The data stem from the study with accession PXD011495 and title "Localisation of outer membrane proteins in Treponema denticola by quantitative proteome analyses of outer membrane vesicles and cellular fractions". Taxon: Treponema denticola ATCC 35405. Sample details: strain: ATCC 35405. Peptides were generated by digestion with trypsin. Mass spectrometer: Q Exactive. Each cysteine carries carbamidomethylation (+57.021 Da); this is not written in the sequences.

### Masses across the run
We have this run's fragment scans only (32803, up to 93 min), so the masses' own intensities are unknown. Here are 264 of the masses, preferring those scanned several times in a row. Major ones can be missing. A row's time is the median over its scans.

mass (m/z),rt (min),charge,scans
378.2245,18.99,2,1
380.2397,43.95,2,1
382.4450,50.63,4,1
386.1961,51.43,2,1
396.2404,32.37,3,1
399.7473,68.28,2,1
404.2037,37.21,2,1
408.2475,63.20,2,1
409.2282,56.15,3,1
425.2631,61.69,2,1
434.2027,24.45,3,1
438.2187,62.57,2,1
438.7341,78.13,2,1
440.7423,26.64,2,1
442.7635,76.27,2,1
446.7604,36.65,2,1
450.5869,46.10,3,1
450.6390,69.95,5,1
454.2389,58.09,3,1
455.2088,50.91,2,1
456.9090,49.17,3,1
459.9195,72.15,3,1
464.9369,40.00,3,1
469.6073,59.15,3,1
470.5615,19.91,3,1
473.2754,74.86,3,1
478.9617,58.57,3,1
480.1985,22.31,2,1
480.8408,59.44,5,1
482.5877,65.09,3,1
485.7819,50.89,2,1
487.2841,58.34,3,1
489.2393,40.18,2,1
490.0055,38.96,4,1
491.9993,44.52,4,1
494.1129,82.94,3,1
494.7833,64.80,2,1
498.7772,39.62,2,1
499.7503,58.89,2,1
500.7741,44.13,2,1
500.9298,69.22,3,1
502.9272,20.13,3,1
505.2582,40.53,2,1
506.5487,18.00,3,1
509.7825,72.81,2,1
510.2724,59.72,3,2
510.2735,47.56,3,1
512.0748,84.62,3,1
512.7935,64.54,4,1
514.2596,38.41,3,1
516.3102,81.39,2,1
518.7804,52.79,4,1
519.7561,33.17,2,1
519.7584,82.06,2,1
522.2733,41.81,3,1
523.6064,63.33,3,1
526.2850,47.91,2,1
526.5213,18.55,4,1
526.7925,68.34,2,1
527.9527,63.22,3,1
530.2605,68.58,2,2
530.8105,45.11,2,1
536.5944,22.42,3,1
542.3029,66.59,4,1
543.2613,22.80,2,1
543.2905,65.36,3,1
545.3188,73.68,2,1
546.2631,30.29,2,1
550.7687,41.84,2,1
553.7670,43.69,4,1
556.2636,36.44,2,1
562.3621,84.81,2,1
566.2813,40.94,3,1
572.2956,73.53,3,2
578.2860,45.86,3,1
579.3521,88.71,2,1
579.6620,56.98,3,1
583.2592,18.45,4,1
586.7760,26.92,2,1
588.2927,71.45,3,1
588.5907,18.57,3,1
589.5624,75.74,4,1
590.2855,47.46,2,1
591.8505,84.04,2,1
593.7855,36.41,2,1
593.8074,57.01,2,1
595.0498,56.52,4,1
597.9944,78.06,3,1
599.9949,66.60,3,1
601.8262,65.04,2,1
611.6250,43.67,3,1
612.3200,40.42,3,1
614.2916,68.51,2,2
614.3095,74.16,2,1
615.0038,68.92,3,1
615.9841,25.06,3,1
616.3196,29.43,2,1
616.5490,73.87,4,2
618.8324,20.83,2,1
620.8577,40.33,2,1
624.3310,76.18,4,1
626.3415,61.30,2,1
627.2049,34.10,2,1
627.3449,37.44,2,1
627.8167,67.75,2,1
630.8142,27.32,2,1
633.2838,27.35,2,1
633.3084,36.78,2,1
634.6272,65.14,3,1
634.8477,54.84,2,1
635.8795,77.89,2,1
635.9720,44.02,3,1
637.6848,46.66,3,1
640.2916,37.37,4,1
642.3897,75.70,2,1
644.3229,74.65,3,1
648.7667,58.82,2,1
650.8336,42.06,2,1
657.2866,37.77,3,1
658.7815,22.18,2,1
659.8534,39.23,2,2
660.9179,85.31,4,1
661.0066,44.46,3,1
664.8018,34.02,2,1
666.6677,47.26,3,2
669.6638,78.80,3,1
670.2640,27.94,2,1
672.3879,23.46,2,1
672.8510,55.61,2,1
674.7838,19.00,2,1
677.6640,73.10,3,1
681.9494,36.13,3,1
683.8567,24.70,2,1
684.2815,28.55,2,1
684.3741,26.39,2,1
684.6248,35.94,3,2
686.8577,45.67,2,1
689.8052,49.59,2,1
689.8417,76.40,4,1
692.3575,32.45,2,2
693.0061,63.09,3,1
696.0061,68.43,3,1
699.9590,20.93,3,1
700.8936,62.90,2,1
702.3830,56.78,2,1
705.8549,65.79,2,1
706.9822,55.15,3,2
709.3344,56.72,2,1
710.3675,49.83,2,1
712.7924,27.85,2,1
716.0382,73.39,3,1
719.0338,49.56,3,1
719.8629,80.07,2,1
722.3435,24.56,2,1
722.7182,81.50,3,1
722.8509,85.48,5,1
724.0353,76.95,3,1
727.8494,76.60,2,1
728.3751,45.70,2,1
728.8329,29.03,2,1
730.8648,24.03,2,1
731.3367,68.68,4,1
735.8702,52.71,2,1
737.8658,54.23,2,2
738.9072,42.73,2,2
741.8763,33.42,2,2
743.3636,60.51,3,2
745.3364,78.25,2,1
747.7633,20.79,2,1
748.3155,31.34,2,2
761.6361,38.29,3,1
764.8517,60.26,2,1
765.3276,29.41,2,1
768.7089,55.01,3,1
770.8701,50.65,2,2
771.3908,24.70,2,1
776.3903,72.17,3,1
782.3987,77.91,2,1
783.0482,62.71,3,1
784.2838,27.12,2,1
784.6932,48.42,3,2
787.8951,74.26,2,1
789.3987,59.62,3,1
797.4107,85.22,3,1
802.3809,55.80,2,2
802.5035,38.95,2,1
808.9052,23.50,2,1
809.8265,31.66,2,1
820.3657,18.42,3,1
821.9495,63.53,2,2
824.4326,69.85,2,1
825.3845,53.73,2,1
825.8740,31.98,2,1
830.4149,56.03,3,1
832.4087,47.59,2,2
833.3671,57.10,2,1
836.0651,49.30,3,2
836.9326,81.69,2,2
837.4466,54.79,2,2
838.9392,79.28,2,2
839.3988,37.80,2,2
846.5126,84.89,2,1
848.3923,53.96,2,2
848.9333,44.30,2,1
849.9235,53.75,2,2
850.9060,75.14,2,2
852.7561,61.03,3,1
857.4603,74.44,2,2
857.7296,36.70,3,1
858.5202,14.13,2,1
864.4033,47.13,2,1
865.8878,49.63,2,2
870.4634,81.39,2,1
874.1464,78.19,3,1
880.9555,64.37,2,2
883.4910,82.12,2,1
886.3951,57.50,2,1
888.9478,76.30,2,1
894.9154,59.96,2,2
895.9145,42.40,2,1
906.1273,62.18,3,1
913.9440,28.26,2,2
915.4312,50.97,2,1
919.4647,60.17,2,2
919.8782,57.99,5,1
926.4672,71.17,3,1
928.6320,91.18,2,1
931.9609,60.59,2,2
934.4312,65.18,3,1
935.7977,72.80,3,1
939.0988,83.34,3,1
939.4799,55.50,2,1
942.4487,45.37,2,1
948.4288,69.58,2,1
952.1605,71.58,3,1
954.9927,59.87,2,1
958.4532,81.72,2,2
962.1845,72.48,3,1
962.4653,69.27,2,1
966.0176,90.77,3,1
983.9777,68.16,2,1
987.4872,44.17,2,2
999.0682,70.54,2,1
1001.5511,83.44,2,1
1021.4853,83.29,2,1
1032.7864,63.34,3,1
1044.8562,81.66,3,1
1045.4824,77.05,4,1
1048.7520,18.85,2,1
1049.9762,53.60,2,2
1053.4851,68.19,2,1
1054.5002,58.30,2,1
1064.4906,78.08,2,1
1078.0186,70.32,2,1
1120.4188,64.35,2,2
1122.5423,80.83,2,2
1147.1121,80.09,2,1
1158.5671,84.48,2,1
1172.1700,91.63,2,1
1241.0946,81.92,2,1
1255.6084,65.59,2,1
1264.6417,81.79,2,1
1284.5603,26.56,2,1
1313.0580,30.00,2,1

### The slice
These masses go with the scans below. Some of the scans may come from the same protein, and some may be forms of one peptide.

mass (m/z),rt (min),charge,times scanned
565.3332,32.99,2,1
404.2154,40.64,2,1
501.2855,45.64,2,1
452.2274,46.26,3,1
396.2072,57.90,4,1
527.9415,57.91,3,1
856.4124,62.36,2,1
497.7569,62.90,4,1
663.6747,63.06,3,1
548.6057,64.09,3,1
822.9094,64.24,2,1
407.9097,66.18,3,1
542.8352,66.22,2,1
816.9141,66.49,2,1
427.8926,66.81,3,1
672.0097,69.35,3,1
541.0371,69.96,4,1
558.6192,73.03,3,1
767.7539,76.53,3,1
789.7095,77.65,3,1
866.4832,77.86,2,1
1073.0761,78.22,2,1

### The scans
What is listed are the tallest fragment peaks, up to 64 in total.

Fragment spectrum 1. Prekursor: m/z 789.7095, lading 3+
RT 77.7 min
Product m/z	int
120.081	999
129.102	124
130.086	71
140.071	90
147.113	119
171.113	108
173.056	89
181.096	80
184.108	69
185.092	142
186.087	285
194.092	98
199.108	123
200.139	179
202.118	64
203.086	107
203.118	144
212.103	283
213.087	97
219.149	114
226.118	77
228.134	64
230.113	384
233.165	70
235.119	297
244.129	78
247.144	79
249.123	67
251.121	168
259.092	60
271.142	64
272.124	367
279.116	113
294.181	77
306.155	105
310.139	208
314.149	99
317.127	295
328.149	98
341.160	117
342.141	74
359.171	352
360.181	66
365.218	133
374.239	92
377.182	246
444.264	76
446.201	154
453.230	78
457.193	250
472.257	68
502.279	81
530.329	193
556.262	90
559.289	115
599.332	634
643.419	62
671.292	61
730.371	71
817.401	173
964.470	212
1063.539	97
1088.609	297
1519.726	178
Best match: GDVFMANIPTEEVFSMPHAFK 0.99
Labelled peaks:
147.11,y1
294.18,y2
365.22,y3
502.28,y4
599.33,y5
730.37,y6
817.40,y7
964.47,y8
1063.54,y9
1519.73,y13
173.06,b2
272.12,b3
129.10,y1-H2O
130.09,y1-NH3
244.13,a3
306.16,internal PHA
310.14,internal PTE-H2O
317.13,internal MAN
328.15,internal PTE
457.19,internal PTEE
556.26,internal PTEEV
120.08,imm(F)

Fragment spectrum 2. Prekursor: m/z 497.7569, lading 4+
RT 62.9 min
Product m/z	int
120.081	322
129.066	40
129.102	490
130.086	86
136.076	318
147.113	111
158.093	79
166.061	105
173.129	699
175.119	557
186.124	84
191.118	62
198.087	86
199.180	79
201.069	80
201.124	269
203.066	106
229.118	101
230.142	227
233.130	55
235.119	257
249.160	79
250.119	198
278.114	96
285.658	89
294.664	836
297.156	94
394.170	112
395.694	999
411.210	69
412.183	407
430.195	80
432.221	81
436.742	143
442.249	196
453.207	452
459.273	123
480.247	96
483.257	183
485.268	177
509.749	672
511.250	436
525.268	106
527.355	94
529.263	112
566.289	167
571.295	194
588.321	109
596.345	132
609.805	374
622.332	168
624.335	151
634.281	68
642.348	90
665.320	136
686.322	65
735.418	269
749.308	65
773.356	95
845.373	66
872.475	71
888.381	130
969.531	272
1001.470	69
Best match: EGKDVLQSLLDSDEGARR 0.99
Labelled peaks:
175.12,y1
459.27,y4
230.14,y4(2+)
588.32,y5
294.66,y5(2+)
235.12,y6(3+)
395.69,y7(2+)
453.21,y8(2+)
509.75,y9(2+)
566.29,y10(2+)
609.81,y11(2+)
430.20,b4
529.26,b5
642.35,b6
158.09,y1-NH3
442.25,y4-NH3
571.30,y5-NH3
285.66,y5-H2O(2+)
686.32,y6-NH3
773.36,y7-NH3
888.38,y8-NH3
1001.47,y9-NH3
665.32,y12-NH3(2+)
297.16,b3-H2O
412.18,b4-H2O
511.25,b5-H2O
624.34,b6-H2O
129.07,internal GA
173.13,internal SL-CO
186.12,internal GK
201.12,internal SL
203.07,internal DS
229.12,internal LD

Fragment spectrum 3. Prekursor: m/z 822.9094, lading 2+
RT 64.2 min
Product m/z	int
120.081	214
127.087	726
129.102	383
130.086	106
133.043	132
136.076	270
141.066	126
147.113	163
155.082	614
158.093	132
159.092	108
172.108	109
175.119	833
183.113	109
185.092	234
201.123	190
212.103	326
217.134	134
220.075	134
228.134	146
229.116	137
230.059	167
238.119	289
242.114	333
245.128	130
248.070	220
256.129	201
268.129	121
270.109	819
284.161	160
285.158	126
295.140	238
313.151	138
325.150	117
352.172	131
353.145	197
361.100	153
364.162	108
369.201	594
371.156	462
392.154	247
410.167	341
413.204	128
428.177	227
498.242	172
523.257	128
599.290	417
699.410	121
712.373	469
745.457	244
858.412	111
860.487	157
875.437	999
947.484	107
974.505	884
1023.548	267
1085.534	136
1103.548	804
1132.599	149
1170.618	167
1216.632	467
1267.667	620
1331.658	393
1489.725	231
Best match: GPGTDLEVYLTEGHR isolated at M+1 0.99
Labelled peaks:
175.12,y1
369.20,y3
498.24,y4
599.29,y5
712.37,y6
875.44,y7
974.51,y8
1103.55,y9
1216.63,y10
1331.66,y11
1489.73,y13
155.08,b2
212.10,b3
313.15,b4
428.18,b5
158.09,y1-NH3
352.17,y3-NH3
858.41,y7-NH3
1085.53,y9-H2O
295.14,b4-H2O
410.17,b5-H2O
127.09,a2
285.16,a4
201.12,internal DL-CO
229.12,internal DL
238.12,internal PGT-H2O
256.13,internal PGT
371.16,internal PGTD
136.08,imm(Y)

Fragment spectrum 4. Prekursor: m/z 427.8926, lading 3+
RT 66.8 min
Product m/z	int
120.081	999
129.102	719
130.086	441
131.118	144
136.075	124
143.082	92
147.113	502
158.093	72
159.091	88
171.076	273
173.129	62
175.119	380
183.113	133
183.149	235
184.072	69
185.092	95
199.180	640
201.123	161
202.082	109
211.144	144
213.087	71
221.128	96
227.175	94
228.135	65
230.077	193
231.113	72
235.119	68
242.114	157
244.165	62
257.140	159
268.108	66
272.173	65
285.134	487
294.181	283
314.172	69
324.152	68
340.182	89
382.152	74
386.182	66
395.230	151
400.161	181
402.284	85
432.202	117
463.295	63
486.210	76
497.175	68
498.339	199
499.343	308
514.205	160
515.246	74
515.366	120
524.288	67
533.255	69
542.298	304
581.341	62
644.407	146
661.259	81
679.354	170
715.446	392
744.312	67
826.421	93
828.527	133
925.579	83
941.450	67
Best match: IINDFHFTFK 0.99
Labelled peaks:
147.11,y1
294.18,y2
395.23,y3
542.30,y4
679.35,y5
340.18,y5(2+)
826.42,y6
941.45,y7
227.18,b2
129.10,y1-H2O
130.09,y1-NH3
524.29,y4-H2O
199.18,a2
386.18,internal HFT
400.16,internal DFH
432.20,internal FHF
514.21,internal NDFH
533.26,internal FHFT
120.08,imm(F)

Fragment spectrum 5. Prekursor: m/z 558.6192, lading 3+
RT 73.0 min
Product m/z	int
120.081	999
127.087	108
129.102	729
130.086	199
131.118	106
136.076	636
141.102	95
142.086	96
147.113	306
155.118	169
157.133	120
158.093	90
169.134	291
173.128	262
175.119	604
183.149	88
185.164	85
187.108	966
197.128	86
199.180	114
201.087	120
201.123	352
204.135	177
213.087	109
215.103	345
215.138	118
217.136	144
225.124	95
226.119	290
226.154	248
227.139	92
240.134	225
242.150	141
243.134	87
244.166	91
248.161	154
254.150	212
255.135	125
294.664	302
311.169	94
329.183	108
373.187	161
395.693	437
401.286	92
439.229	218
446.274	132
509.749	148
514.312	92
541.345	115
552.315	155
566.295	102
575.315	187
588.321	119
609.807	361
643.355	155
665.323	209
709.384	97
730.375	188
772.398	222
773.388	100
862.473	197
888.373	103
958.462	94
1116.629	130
Compared with scan 2, the neutral mass is about 314.16 Da lighter. Shared peaks include that scan's y1, y5, y5(2+), y7(2+), y9(2+), y10(2+) and y11(2+). Shifted by that mass: that scan's b5 to 215.10 (b2 here).
Best match: DVLQSLLDSDEGARR 0.99
Labelled peaks:
175.12,y1
588.32,y5
294.66,y5(2+)
395.69,y7(2+)
509.75,y9(2+)
566.30,y10(2+)
609.81,y11(2+)
730.38,y13(2+)
215.10,b2
158.09,y1-NH3
888.37,y8-NH3
665.32,y12-NH3(2+)
187.11,a2
311.17,internal LQS-H2O
329.18,internal LQS

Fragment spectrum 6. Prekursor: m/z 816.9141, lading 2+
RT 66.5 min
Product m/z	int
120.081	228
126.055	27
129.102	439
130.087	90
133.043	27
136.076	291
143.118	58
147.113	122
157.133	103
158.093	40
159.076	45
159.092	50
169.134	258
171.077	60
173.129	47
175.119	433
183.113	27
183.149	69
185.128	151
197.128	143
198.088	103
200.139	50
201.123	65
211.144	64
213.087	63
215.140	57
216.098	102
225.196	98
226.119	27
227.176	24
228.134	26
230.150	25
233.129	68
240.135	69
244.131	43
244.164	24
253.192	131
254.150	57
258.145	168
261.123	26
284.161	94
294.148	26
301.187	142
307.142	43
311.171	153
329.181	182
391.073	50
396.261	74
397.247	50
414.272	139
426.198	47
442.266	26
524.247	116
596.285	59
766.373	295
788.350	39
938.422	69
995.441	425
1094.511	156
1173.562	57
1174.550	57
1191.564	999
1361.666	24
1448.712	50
Best match: LASGLPVGGDLEYADR 0.99
Labelled peaks:
175.12,y1
524.25,y4
766.37,y6
938.42,y8
995.44,y9
1094.51,y10
1191.56,y11
596.29,y11(2+)
1361.67,y13
1448.71,y14
185.13,b2
329.18,b4
442.27,b5
158.09,y1-NH3
1173.56,y11-H2O
254.15,b3-H2O
311.17,b4-H2O
157.13,a2
244.16,a3
301.19,a4
414.27,a5
159.08,internal AS
169.13,internal PV-CO
183.15,internal LP-CO
197.13,internal PV
198.09,internal ASG-H2O
211.14,internal LP
216.10,internal ASG
240.14,internal SGL-H2O
258.15,internal SGL
426.20,internal PVGGD
136.08,imm(Y)

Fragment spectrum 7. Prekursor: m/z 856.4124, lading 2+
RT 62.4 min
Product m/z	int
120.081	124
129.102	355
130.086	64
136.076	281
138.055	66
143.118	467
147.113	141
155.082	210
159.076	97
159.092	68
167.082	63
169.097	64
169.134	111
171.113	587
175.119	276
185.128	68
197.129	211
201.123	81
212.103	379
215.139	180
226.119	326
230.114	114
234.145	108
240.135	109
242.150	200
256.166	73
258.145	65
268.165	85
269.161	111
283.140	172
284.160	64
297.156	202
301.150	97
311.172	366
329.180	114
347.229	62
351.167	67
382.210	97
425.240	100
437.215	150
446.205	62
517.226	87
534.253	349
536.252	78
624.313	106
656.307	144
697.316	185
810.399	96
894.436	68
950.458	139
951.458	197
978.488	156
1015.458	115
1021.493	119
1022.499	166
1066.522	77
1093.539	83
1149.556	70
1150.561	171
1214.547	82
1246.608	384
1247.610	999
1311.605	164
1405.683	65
Best match: EISGM(ox)SISAGETWISK 0.60
Labelled peaks:
147.11,y1
234.15,y2
347.23,y3
978.49,y9
129.10,y1-H2O
130.09,y1-NH3
215.14,a2
159.09,imm(W)

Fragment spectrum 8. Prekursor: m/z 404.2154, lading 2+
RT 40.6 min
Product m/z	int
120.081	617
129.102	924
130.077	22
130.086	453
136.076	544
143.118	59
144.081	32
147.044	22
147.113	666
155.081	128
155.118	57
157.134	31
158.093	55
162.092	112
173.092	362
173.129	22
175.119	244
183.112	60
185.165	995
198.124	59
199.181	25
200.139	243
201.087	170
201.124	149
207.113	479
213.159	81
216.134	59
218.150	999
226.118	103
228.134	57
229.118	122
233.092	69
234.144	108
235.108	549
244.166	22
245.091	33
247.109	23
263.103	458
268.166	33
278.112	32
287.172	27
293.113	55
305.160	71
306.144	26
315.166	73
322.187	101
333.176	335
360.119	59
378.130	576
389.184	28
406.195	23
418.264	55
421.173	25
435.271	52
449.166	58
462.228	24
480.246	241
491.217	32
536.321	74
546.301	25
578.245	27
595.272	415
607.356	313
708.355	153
Best match: VIDFDAK 0.99
Labelled peaks:
147.11,y1
218.15,y2
333.18,y3
480.25,y4
595.27,y5
708.36,y6
213.16,b2
129.10,y1-H2O
130.09,y1-NH3
200.14,y2-H2O
201.12,y2-NH3
315.17,y3-H2O
578.25,y5-NH3
185.17,a2
229.12,internal ID
235.11,internal DF-CO
263.10,internal DF
378.13,internal DFD
449.17,internal DFDA
491.22,internal IDFD
120.08,imm(F)

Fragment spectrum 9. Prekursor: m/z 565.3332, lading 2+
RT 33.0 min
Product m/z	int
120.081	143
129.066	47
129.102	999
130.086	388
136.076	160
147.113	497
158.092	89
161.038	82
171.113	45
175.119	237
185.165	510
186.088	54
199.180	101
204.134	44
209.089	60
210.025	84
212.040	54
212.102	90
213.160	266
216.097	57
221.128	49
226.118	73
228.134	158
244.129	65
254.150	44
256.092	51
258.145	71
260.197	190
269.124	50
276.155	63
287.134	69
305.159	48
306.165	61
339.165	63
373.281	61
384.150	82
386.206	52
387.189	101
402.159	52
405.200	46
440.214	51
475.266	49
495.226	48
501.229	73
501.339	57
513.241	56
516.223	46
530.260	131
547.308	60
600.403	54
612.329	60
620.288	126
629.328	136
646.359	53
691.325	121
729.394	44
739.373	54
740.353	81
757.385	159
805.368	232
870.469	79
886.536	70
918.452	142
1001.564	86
Best match: KDGTQVQILK 0.99
Labelled peaks:
147.11,y1
260.20,y2
373.28,y3
501.34,y4
600.40,y5
886.54,y8
1001.56,y9
244.13,b2
530.26,b5
629.33,b6
757.39,b7
870.47,b8
129.10,y1-H2O
130.09,y1-NH3
226.12,b2-H2O
739.37,b7-H2O
740.35,b7-NH3
729.39,a7
269.12,internal GTQ-H2O
287.13,internal GTQ
386.21,internal GTQV
402.16,internal DGTQ
Looks chimeric with: VLINASQEEK [z=2] - b2 213.16, y2 276.16, y3 405.20, y5 620.29, y6 691.33, y7 805.37, y8 918.45

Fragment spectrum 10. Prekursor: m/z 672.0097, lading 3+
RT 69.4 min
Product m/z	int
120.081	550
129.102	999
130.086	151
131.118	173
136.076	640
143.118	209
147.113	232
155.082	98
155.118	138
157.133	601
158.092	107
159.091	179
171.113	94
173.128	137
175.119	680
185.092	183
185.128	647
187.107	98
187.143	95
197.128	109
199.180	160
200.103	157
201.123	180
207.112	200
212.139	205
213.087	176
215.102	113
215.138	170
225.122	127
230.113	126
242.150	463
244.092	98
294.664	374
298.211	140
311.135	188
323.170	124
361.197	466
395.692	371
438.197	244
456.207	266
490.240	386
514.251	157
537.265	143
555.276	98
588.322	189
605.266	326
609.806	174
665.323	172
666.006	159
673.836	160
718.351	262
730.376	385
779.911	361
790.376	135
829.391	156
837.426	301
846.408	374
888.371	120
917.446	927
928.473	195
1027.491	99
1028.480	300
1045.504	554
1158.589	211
Relative to scan 2, this peptide measures about 26.01 Da heavier. Shared peaks include that scan's y1, y5, y5(2+), y7(2+) and y11(2+). Shifted by that mass: scan 2's b4 to 456.21, b5 to 555.28.
Best match: (+26)-EGKDVLQSLLDSDEGARR 0.85
Labelled peaks:
175.12,y1
588.32,y5
294.66,y5(2+)
790.38,y7
395.69,y7(2+)
609.81,y11(2+)
673.84,y12(2+)
730.38,y13(2+)
779.91,y14(2+)
837.43,y15(2+)
213.09,b2
456.21,b4
555.28,b5
158.09,y1-NH3
888.37,y8-NH3
665.32,y12-NH3(2+)
323.17,b3-H2O
438.20,b4-H2O
537.27,b5-H2O
185.09,a2
666.01,precursor-H2O(3+)

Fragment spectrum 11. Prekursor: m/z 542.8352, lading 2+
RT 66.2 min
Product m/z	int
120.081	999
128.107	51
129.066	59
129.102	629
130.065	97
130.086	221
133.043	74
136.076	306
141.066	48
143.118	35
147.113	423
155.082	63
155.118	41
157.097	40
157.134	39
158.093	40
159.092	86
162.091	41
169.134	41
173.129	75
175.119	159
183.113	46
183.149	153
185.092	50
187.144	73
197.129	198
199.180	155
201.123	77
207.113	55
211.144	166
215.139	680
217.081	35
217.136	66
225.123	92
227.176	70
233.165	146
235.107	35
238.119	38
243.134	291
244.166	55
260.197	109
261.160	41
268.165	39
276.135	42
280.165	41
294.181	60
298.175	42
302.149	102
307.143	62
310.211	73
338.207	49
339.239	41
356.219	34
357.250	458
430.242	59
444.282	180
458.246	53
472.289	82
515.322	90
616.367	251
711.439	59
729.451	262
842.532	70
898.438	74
Best match: ELILTASPLK 0.99
Labelled peaks:
147.11,y1
260.20,y2
357.25,y3
444.28,y4
515.32,y5
616.37,y6
729.45,y7
842.53,y8
243.13,b2
356.22,b3
129.10,y1-H2O
130.09,y1-NH3
339.24,y3-H2O
711.44,y7-H2O
225.12,b2-H2O
338.21,b3-H2O
215.14,a2
280.17,internal SPL-H2O
298.18,internal SPL

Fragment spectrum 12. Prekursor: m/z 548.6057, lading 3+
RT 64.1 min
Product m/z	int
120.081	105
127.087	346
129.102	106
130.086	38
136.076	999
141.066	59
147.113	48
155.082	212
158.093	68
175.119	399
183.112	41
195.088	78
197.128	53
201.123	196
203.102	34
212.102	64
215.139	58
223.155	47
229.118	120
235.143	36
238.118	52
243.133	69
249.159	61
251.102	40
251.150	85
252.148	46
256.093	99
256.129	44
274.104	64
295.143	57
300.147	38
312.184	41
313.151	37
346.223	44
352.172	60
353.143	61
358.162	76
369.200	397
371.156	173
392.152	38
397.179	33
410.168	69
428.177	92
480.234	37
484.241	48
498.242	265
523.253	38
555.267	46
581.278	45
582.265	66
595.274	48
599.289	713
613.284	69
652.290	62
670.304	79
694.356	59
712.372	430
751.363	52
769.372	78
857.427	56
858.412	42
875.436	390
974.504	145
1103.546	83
Best match: GPGTDLEVYLTEGHR 0.99
Labelled peaks:
175.12,y1
369.20,y3
498.24,y4
599.29,y5
300.15,y5(2+)
712.37,y6
875.44,y7
974.50,y8
1103.55,y9
155.08,b2
212.10,b3
313.15,b4
428.18,b5
670.30,b7
769.37,b8
158.09,y1-NH3
352.17,y3-NH3
480.23,y4-H2O
581.28,y5-H2O
582.27,y5-NH3
694.36,y6-H2O
857.43,y7-H2O
858.41,y7-NH3
295.14,b4-H2O
410.17,b5-H2O
523.25,b6-H2O
652.29,b7-H2O
751.36,b8-H2O
127.09,a2
195.09,internal GH
197.13,internal LT-H2O
201.12,internal DL-CO
215.14,internal LT
229.12,internal DL
238.12,internal PGT-H2O
243.13,internal LE
256.09,internal GTD-H2O
256.13,internal PGT
274.10,internal GTD
358.16,internal DLE
371.16,internal PGTD
484.24,internal PGTDL
613.28,internal PGTDLE
136.08,imm(Y)

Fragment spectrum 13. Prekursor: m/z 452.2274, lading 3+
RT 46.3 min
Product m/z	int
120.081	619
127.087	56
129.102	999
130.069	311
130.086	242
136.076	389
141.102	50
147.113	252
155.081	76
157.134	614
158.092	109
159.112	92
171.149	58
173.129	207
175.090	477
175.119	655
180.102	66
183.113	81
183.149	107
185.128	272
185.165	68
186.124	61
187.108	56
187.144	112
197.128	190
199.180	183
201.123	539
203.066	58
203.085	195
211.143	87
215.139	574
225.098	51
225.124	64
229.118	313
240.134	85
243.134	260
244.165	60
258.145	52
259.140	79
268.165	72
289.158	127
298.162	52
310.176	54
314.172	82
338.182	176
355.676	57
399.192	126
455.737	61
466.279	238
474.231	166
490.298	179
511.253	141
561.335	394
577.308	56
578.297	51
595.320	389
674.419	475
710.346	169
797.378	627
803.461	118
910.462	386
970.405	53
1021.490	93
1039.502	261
Best match: MAIELSDEKYR 0.99
Labelled peaks:
175.12,y1
338.18,y2
466.28,y3
595.32,y4
298.16,y4(2+)
710.35,y5
355.68,y5(2+)
797.38,y6
399.19,y6(2+)
910.46,y7
455.74,y7(2+)
1039.50,y8
203.09,b2
158.09,y1-NH3
577.31,y4-H2O
578.30,y4-NH3
289.16,y4-H2O(2+)
1021.49,y8-H2O
511.25,y8-H2O(2+)
175.09,a2
314.17,internal AIE
136.08,imm(Y)

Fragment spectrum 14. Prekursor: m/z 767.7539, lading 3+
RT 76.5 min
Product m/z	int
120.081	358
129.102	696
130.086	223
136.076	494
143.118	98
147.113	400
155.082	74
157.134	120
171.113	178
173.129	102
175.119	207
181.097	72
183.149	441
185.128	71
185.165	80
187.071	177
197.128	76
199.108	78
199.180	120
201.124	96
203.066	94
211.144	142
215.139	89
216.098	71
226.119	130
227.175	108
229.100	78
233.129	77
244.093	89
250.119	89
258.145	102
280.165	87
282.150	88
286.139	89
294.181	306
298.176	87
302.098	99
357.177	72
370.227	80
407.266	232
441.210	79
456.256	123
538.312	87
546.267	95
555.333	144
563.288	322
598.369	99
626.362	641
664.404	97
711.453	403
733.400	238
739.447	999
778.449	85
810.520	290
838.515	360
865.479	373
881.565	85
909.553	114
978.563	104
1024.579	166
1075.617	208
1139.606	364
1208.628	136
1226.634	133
Best match: RLGEVALVADDSPISNTGVLFK 0.99
Labelled peaks:
147.11,y1
294.18,y2
407.27,y3
664.40,y6
778.45,y7
865.48,y8
978.56,y9
1075.62,y10
538.31,y10(2+)
456.26,b4
626.36,b6
739.45,b7
370.23,b7(2+)
838.52,b8
909.55,b9
1024.58,b10
1139.61,b11
1226.63,b12
129.10,y1-H2O
130.09,y1-NH3
1208.63,b12-H2O
598.37,a6
711.45,a7
810.52,a8
143.12,internal LG-CO
157.13,internal AL-CO
171.11,internal LG
173.13,internal IS-CO
183.15,internal PI-CO
185.13,internal AL
187.07,internal GE
201.12,internal IS
203.07,internal DS
211.14,internal PI
216.10,internal NT
258.15,internal TGV
280.17,internal SPI-H2O
286.14,internal GEV
298.18,internal SPI
302.10,internal ADD
357.18,internal GEVA
120.08,imm(F)

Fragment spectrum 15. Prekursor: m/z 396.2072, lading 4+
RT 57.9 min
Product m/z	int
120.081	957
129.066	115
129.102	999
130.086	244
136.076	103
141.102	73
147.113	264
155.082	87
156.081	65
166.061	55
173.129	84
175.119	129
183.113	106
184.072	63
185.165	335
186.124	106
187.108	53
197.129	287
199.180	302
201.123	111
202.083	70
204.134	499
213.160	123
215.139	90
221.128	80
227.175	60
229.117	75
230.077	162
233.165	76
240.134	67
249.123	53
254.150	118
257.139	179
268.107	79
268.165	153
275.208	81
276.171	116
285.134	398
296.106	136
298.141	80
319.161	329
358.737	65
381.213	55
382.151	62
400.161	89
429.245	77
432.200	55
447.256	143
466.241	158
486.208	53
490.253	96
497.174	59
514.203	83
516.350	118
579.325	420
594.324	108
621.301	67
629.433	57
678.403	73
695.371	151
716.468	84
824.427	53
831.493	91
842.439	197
Relative to scan 4, the neutral mass is about 300.14 Da heavier. The peaks in common include scan 4's b2 and y1. Moved by the same mass, divided by the ion's charge: that scan's y2 to 594.32 (y5 here), y3 to 695.37 (y6 here), y4 to 842.44 (y7 here), y5(2+) to 490.25 (y8(2+) here).
Best match: IINDFHFTFKDGK 0.99
Labelled peaks:
147.11,y1
204.13,y2
319.16,y3
447.26,y4
594.32,y5
695.37,y6
842.44,y7
490.25,y8(2+)
621.30,y10(2+)
227.18,b2
129.10,y1-H2O
130.09,y1-NH3
186.12,y2-H2O
187.11,y2-NH3
429.25,y4-H2O
824.43,y7-H2O
199.18,a2
400.16,internal DFH
432.20,internal FHF
514.20,internal NDFH
120.08,imm(F)

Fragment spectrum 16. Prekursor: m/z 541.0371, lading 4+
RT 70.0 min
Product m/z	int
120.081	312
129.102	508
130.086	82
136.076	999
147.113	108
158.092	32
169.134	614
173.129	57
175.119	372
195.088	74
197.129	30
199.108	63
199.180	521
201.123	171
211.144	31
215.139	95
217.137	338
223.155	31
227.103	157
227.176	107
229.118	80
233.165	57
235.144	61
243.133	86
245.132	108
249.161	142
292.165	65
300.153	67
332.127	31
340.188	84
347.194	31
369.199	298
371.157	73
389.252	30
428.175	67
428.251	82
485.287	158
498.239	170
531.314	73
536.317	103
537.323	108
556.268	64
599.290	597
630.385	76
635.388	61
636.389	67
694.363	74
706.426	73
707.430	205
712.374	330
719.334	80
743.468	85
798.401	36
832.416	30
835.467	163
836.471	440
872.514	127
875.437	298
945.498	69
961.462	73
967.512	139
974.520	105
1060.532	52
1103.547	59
Relative to scan 12, this peptide measures about 517.32 Da heavier. The peaks in common include that scan's y1, y3, y4, y5, y6, y7 and y9. Moved by the same mass: scan 12's b5 to 945.50 (b9 here).
Best match: LLYKGPGTDLEVYLTEGHR 0.99
Labelled peaks:
175.12,y1
369.20,y3
498.24,y4
599.29,y5
712.37,y6
875.44,y7
1103.55,y9
227.18,b2
945.50,b9
158.09,y1-NH3
694.36,y6-H2O
199.18,a2
195.09,internal GH
197.13,internal LT-H2O
201.12,internal DL-CO
215.14,internal LT
229.12,internal DL
243.13,internal LE
292.17,internal YK
371.16,internal PGTD
136.08,imm(Y)
Looks chimeric with: LPEIVALAEK [z=2] - y1 147.11, b2 211.14, b3 340.19, y3 347.19, y5 531.31, y6 630.39, y7 743.47, y8 872.51

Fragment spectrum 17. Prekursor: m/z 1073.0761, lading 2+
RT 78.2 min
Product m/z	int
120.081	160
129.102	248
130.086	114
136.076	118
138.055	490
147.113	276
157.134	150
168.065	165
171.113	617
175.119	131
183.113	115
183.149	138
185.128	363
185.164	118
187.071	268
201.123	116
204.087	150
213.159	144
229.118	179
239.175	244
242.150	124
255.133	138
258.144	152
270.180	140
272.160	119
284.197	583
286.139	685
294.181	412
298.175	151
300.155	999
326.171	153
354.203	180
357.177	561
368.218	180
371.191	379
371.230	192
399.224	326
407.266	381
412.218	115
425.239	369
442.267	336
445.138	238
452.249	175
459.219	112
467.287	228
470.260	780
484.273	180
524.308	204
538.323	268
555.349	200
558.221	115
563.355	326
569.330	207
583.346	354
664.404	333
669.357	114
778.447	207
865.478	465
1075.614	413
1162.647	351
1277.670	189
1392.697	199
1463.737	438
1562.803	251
Against scan 14, this peptide measures about 156.10 Da lighter. Shared peaks include scan 14's y1, y2, y3, y6, y7, y8 and y10. Shifted by that mass: scan 14's b4 to 300.16 (b3 here), b6 to 470.26 (b5 here), b7 to 583.35 (b6 here).
Best match: LGEVALVADDSPISNTGVLFK 0.99
Labelled peaks:
147.11,y1
294.18,y2
407.27,y3
563.36,y5
664.40,y6
778.45,y7
865.48,y8
1075.61,y10
1162.65,y11
1277.67,y12
1392.70,y13
1463.74,y14
1562.80,y15
171.11,b2
300.16,b3
399.22,b4
470.26,b5
583.35,b6
129.10,y1-H2O
130.09,y1-NH3
452.25,b5-H2O
272.16,a3
371.23,a4
442.27,a5
555.35,a6
157.13,internal AL-CO
183.11,internal IS-H2O
185.13,internal AL
185.16,internal LV-CO
187.07,internal GE
201.12,internal IS
213.16,internal LV
229.12,internal EV
258.14,internal TGV
270.18,internal GVL
284.20,internal VAL
286.14,internal GEV
298.18,internal SPI
357.18,internal GEVA
412.22,internal PISN
120.08,imm(F)

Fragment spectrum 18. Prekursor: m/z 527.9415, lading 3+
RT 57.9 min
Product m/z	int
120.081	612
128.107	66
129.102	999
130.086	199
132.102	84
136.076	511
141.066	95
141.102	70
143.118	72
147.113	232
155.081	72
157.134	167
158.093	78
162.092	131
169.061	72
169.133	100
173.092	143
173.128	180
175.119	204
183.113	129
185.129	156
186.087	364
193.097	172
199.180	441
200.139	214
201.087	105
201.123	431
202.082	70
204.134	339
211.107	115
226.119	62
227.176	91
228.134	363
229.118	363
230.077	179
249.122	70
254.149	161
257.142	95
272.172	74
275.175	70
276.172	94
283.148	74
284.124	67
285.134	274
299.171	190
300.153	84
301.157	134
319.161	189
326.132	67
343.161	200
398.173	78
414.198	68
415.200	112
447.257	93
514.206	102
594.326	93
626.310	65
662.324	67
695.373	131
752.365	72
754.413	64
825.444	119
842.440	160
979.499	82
Same neutral mass as scan 15, in a different charge state and at about the same time. Shared peaks include scan 15's b2, y1, y2, y3, y4, y5, y6 and y7.
Best match: IINDFHFTFKDGK 0.99
Labelled peaks:
147.11,y1
204.13,y2
319.16,y3
447.26,y4
594.33,y5
695.37,y6
842.44,y7
979.50,y8
227.18,b2
129.10,y1-H2O
130.09,y1-NH3
199.18,a2
343.16,internal IND
514.21,internal NDFH
120.08,imm(F)

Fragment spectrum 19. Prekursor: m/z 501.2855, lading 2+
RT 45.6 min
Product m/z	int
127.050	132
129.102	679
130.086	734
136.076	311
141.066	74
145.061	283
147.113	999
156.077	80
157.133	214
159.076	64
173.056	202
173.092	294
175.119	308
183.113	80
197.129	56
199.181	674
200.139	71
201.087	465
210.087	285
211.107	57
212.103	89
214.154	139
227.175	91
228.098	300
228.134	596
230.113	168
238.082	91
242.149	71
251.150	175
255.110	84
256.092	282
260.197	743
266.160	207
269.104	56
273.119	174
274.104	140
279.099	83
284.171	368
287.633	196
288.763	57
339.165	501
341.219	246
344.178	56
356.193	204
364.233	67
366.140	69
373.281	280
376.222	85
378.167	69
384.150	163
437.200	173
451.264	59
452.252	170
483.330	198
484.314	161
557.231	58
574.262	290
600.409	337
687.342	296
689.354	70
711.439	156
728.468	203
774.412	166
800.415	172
Against scan 9, this peptide measures about 128.10 Da lighter. Shared peaks include that scan's y1, y2, y3 and y5.
Best match: DGTQVQILK 0.95
Labelled peaks:
147.11,y1
260.20,y2
373.28,y3
600.41,y5
728.47,y6
173.06,b2
274.10,b3
129.10,y1-H2O
130.09,y1-NH3
483.33,y4-H2O
484.31,y4-NH3
711.44,y6-NH3
256.09,b3-H2O
384.15,b4-H2O
145.06,a2
341.22,internal VQI
356.19,internal QVQ

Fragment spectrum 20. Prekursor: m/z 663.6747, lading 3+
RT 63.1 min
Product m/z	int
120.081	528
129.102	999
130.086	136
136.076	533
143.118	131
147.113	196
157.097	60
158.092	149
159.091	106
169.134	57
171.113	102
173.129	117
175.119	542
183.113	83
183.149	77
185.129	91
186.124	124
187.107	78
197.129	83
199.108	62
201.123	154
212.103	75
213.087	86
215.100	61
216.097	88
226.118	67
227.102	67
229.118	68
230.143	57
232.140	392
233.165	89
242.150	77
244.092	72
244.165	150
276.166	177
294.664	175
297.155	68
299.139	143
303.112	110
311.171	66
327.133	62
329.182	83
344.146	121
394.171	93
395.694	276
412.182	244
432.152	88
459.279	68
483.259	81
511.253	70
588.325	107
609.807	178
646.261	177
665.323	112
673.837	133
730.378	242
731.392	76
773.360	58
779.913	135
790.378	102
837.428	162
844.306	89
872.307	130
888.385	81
Best match: EGKDVLQSLLDSDEGARR isolated at M+1 0.99
Labelled peaks:
175.12,y1
459.28,y4
230.14,y4(2+)
588.33,y5
294.66,y5(2+)
790.38,y7
395.69,y7(2+)
609.81,y11(2+)
673.84,y12(2+)
730.38,y13(2+)
779.91,y14(2+)
837.43,y15(2+)
158.09,y1-NH3
773.36,y7-NH3
888.39,y8-NH3
665.32,y12-NH3(2+)
297.16,b3-H2O
412.18,b4-H2O
511.25,b5-H2O
311.17,internal LQS-H2O
329.18,internal LQS

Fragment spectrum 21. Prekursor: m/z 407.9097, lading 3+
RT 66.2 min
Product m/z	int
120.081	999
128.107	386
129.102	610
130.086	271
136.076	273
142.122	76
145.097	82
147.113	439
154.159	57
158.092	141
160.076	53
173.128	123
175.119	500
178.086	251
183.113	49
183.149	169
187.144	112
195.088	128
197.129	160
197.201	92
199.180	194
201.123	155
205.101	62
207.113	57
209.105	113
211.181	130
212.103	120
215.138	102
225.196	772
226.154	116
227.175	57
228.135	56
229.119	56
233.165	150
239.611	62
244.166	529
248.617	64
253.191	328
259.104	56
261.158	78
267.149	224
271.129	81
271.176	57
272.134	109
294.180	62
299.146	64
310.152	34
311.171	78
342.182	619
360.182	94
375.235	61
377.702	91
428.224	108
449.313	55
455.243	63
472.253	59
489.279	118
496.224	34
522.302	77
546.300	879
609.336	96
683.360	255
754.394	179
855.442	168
Best match: unknown

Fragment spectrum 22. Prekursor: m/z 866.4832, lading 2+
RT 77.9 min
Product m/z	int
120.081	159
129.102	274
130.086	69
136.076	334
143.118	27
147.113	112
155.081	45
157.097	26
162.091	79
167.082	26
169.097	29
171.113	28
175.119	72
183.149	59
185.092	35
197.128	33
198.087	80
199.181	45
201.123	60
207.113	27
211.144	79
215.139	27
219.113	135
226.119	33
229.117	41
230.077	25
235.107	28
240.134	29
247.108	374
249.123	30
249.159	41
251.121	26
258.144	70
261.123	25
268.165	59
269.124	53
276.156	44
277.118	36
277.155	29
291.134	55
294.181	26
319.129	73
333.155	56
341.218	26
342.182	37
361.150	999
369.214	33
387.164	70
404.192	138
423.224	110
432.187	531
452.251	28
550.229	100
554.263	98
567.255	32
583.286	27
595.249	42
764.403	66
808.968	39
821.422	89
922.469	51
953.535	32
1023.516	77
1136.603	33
Best match: unassigned

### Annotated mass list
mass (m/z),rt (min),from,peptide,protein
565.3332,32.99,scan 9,KDGTQVQILK,Aminopeptidase (Q73K83)
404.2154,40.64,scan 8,VIDFDAK,Aminopeptidase (Q73K83)
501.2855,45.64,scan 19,DGTQVQILK,Aminopeptidase (Q73K83)
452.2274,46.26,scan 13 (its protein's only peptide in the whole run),MAIELSDEKYR,Rpn family recombination-promoting nuclease/putative transposase (Q73J65) (rests on one peptide)
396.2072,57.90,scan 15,IINDFHFTFKDGK,Aminopeptidase (Q73K83)
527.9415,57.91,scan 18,IINDFHFTFKDGK,Aminopeptidase (Q73K83)
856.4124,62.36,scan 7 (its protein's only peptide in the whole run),EISGM(ox)SISAGETWISK (uncertain),"Snf2 family protein (Q73RS9), if the peptide is right (rests on one peptide)"
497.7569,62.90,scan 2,EGKDVLQSLLDSDEGARR,Aminopeptidase (Q73K83)
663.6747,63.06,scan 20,EGKDVLQSLLDSDEGARR isolated at M+1,Aminopeptidase (Q73K83)
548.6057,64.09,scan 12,GPGTDLEVYLTEGHR,Aminopeptidase (Q73K83)
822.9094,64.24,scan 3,GPGTDLEVYLTEGHR isolated at M+1,Aminopeptidase (Q73K83)
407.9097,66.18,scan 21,unknown,-
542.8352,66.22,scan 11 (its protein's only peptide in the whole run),ELILTASPLK,Multidrug-efflux transporter (Q73J66) (rests on one peptide)
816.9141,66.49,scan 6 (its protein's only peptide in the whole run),LASGLPVGGDLEYADR,recR (rests on one peptide)
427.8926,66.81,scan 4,IINDFHFTFK,Aminopeptidase (Q73K83)
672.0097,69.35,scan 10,(+26)-EGKDVLQSLLDSDEGARR,Aminopeptidase (Q73K83)
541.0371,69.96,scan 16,LLYKGPGTDLEVYLTEGHR,Aminopeptidase (Q73K83)
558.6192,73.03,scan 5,DVLQSLLDSDEGARR,Aminopeptidase (Q73K83)
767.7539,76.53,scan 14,RLGEVALVADDSPISNTGVLFK,Aminopeptidase (Q73K83)
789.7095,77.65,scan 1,GDVFMANIPTEEVFSMPHAFK,Aminopeptidase (Q73K83)
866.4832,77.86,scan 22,unknown,-
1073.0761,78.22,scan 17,LGEVALVADDSPISNTGVLFK,Aminopeptidase (Q73K83)

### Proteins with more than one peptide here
- Scans 1, 2, 3, 4, 5, 8, 9, 10, 12, 14, 15, 16, 17, 18, 19 and 20: 12 peptides of Aminopeptidase (TDE_2337, Q73K83). These scans cover residues 209-227, 238-258, 275-333 and 394-403 of its 409 residues.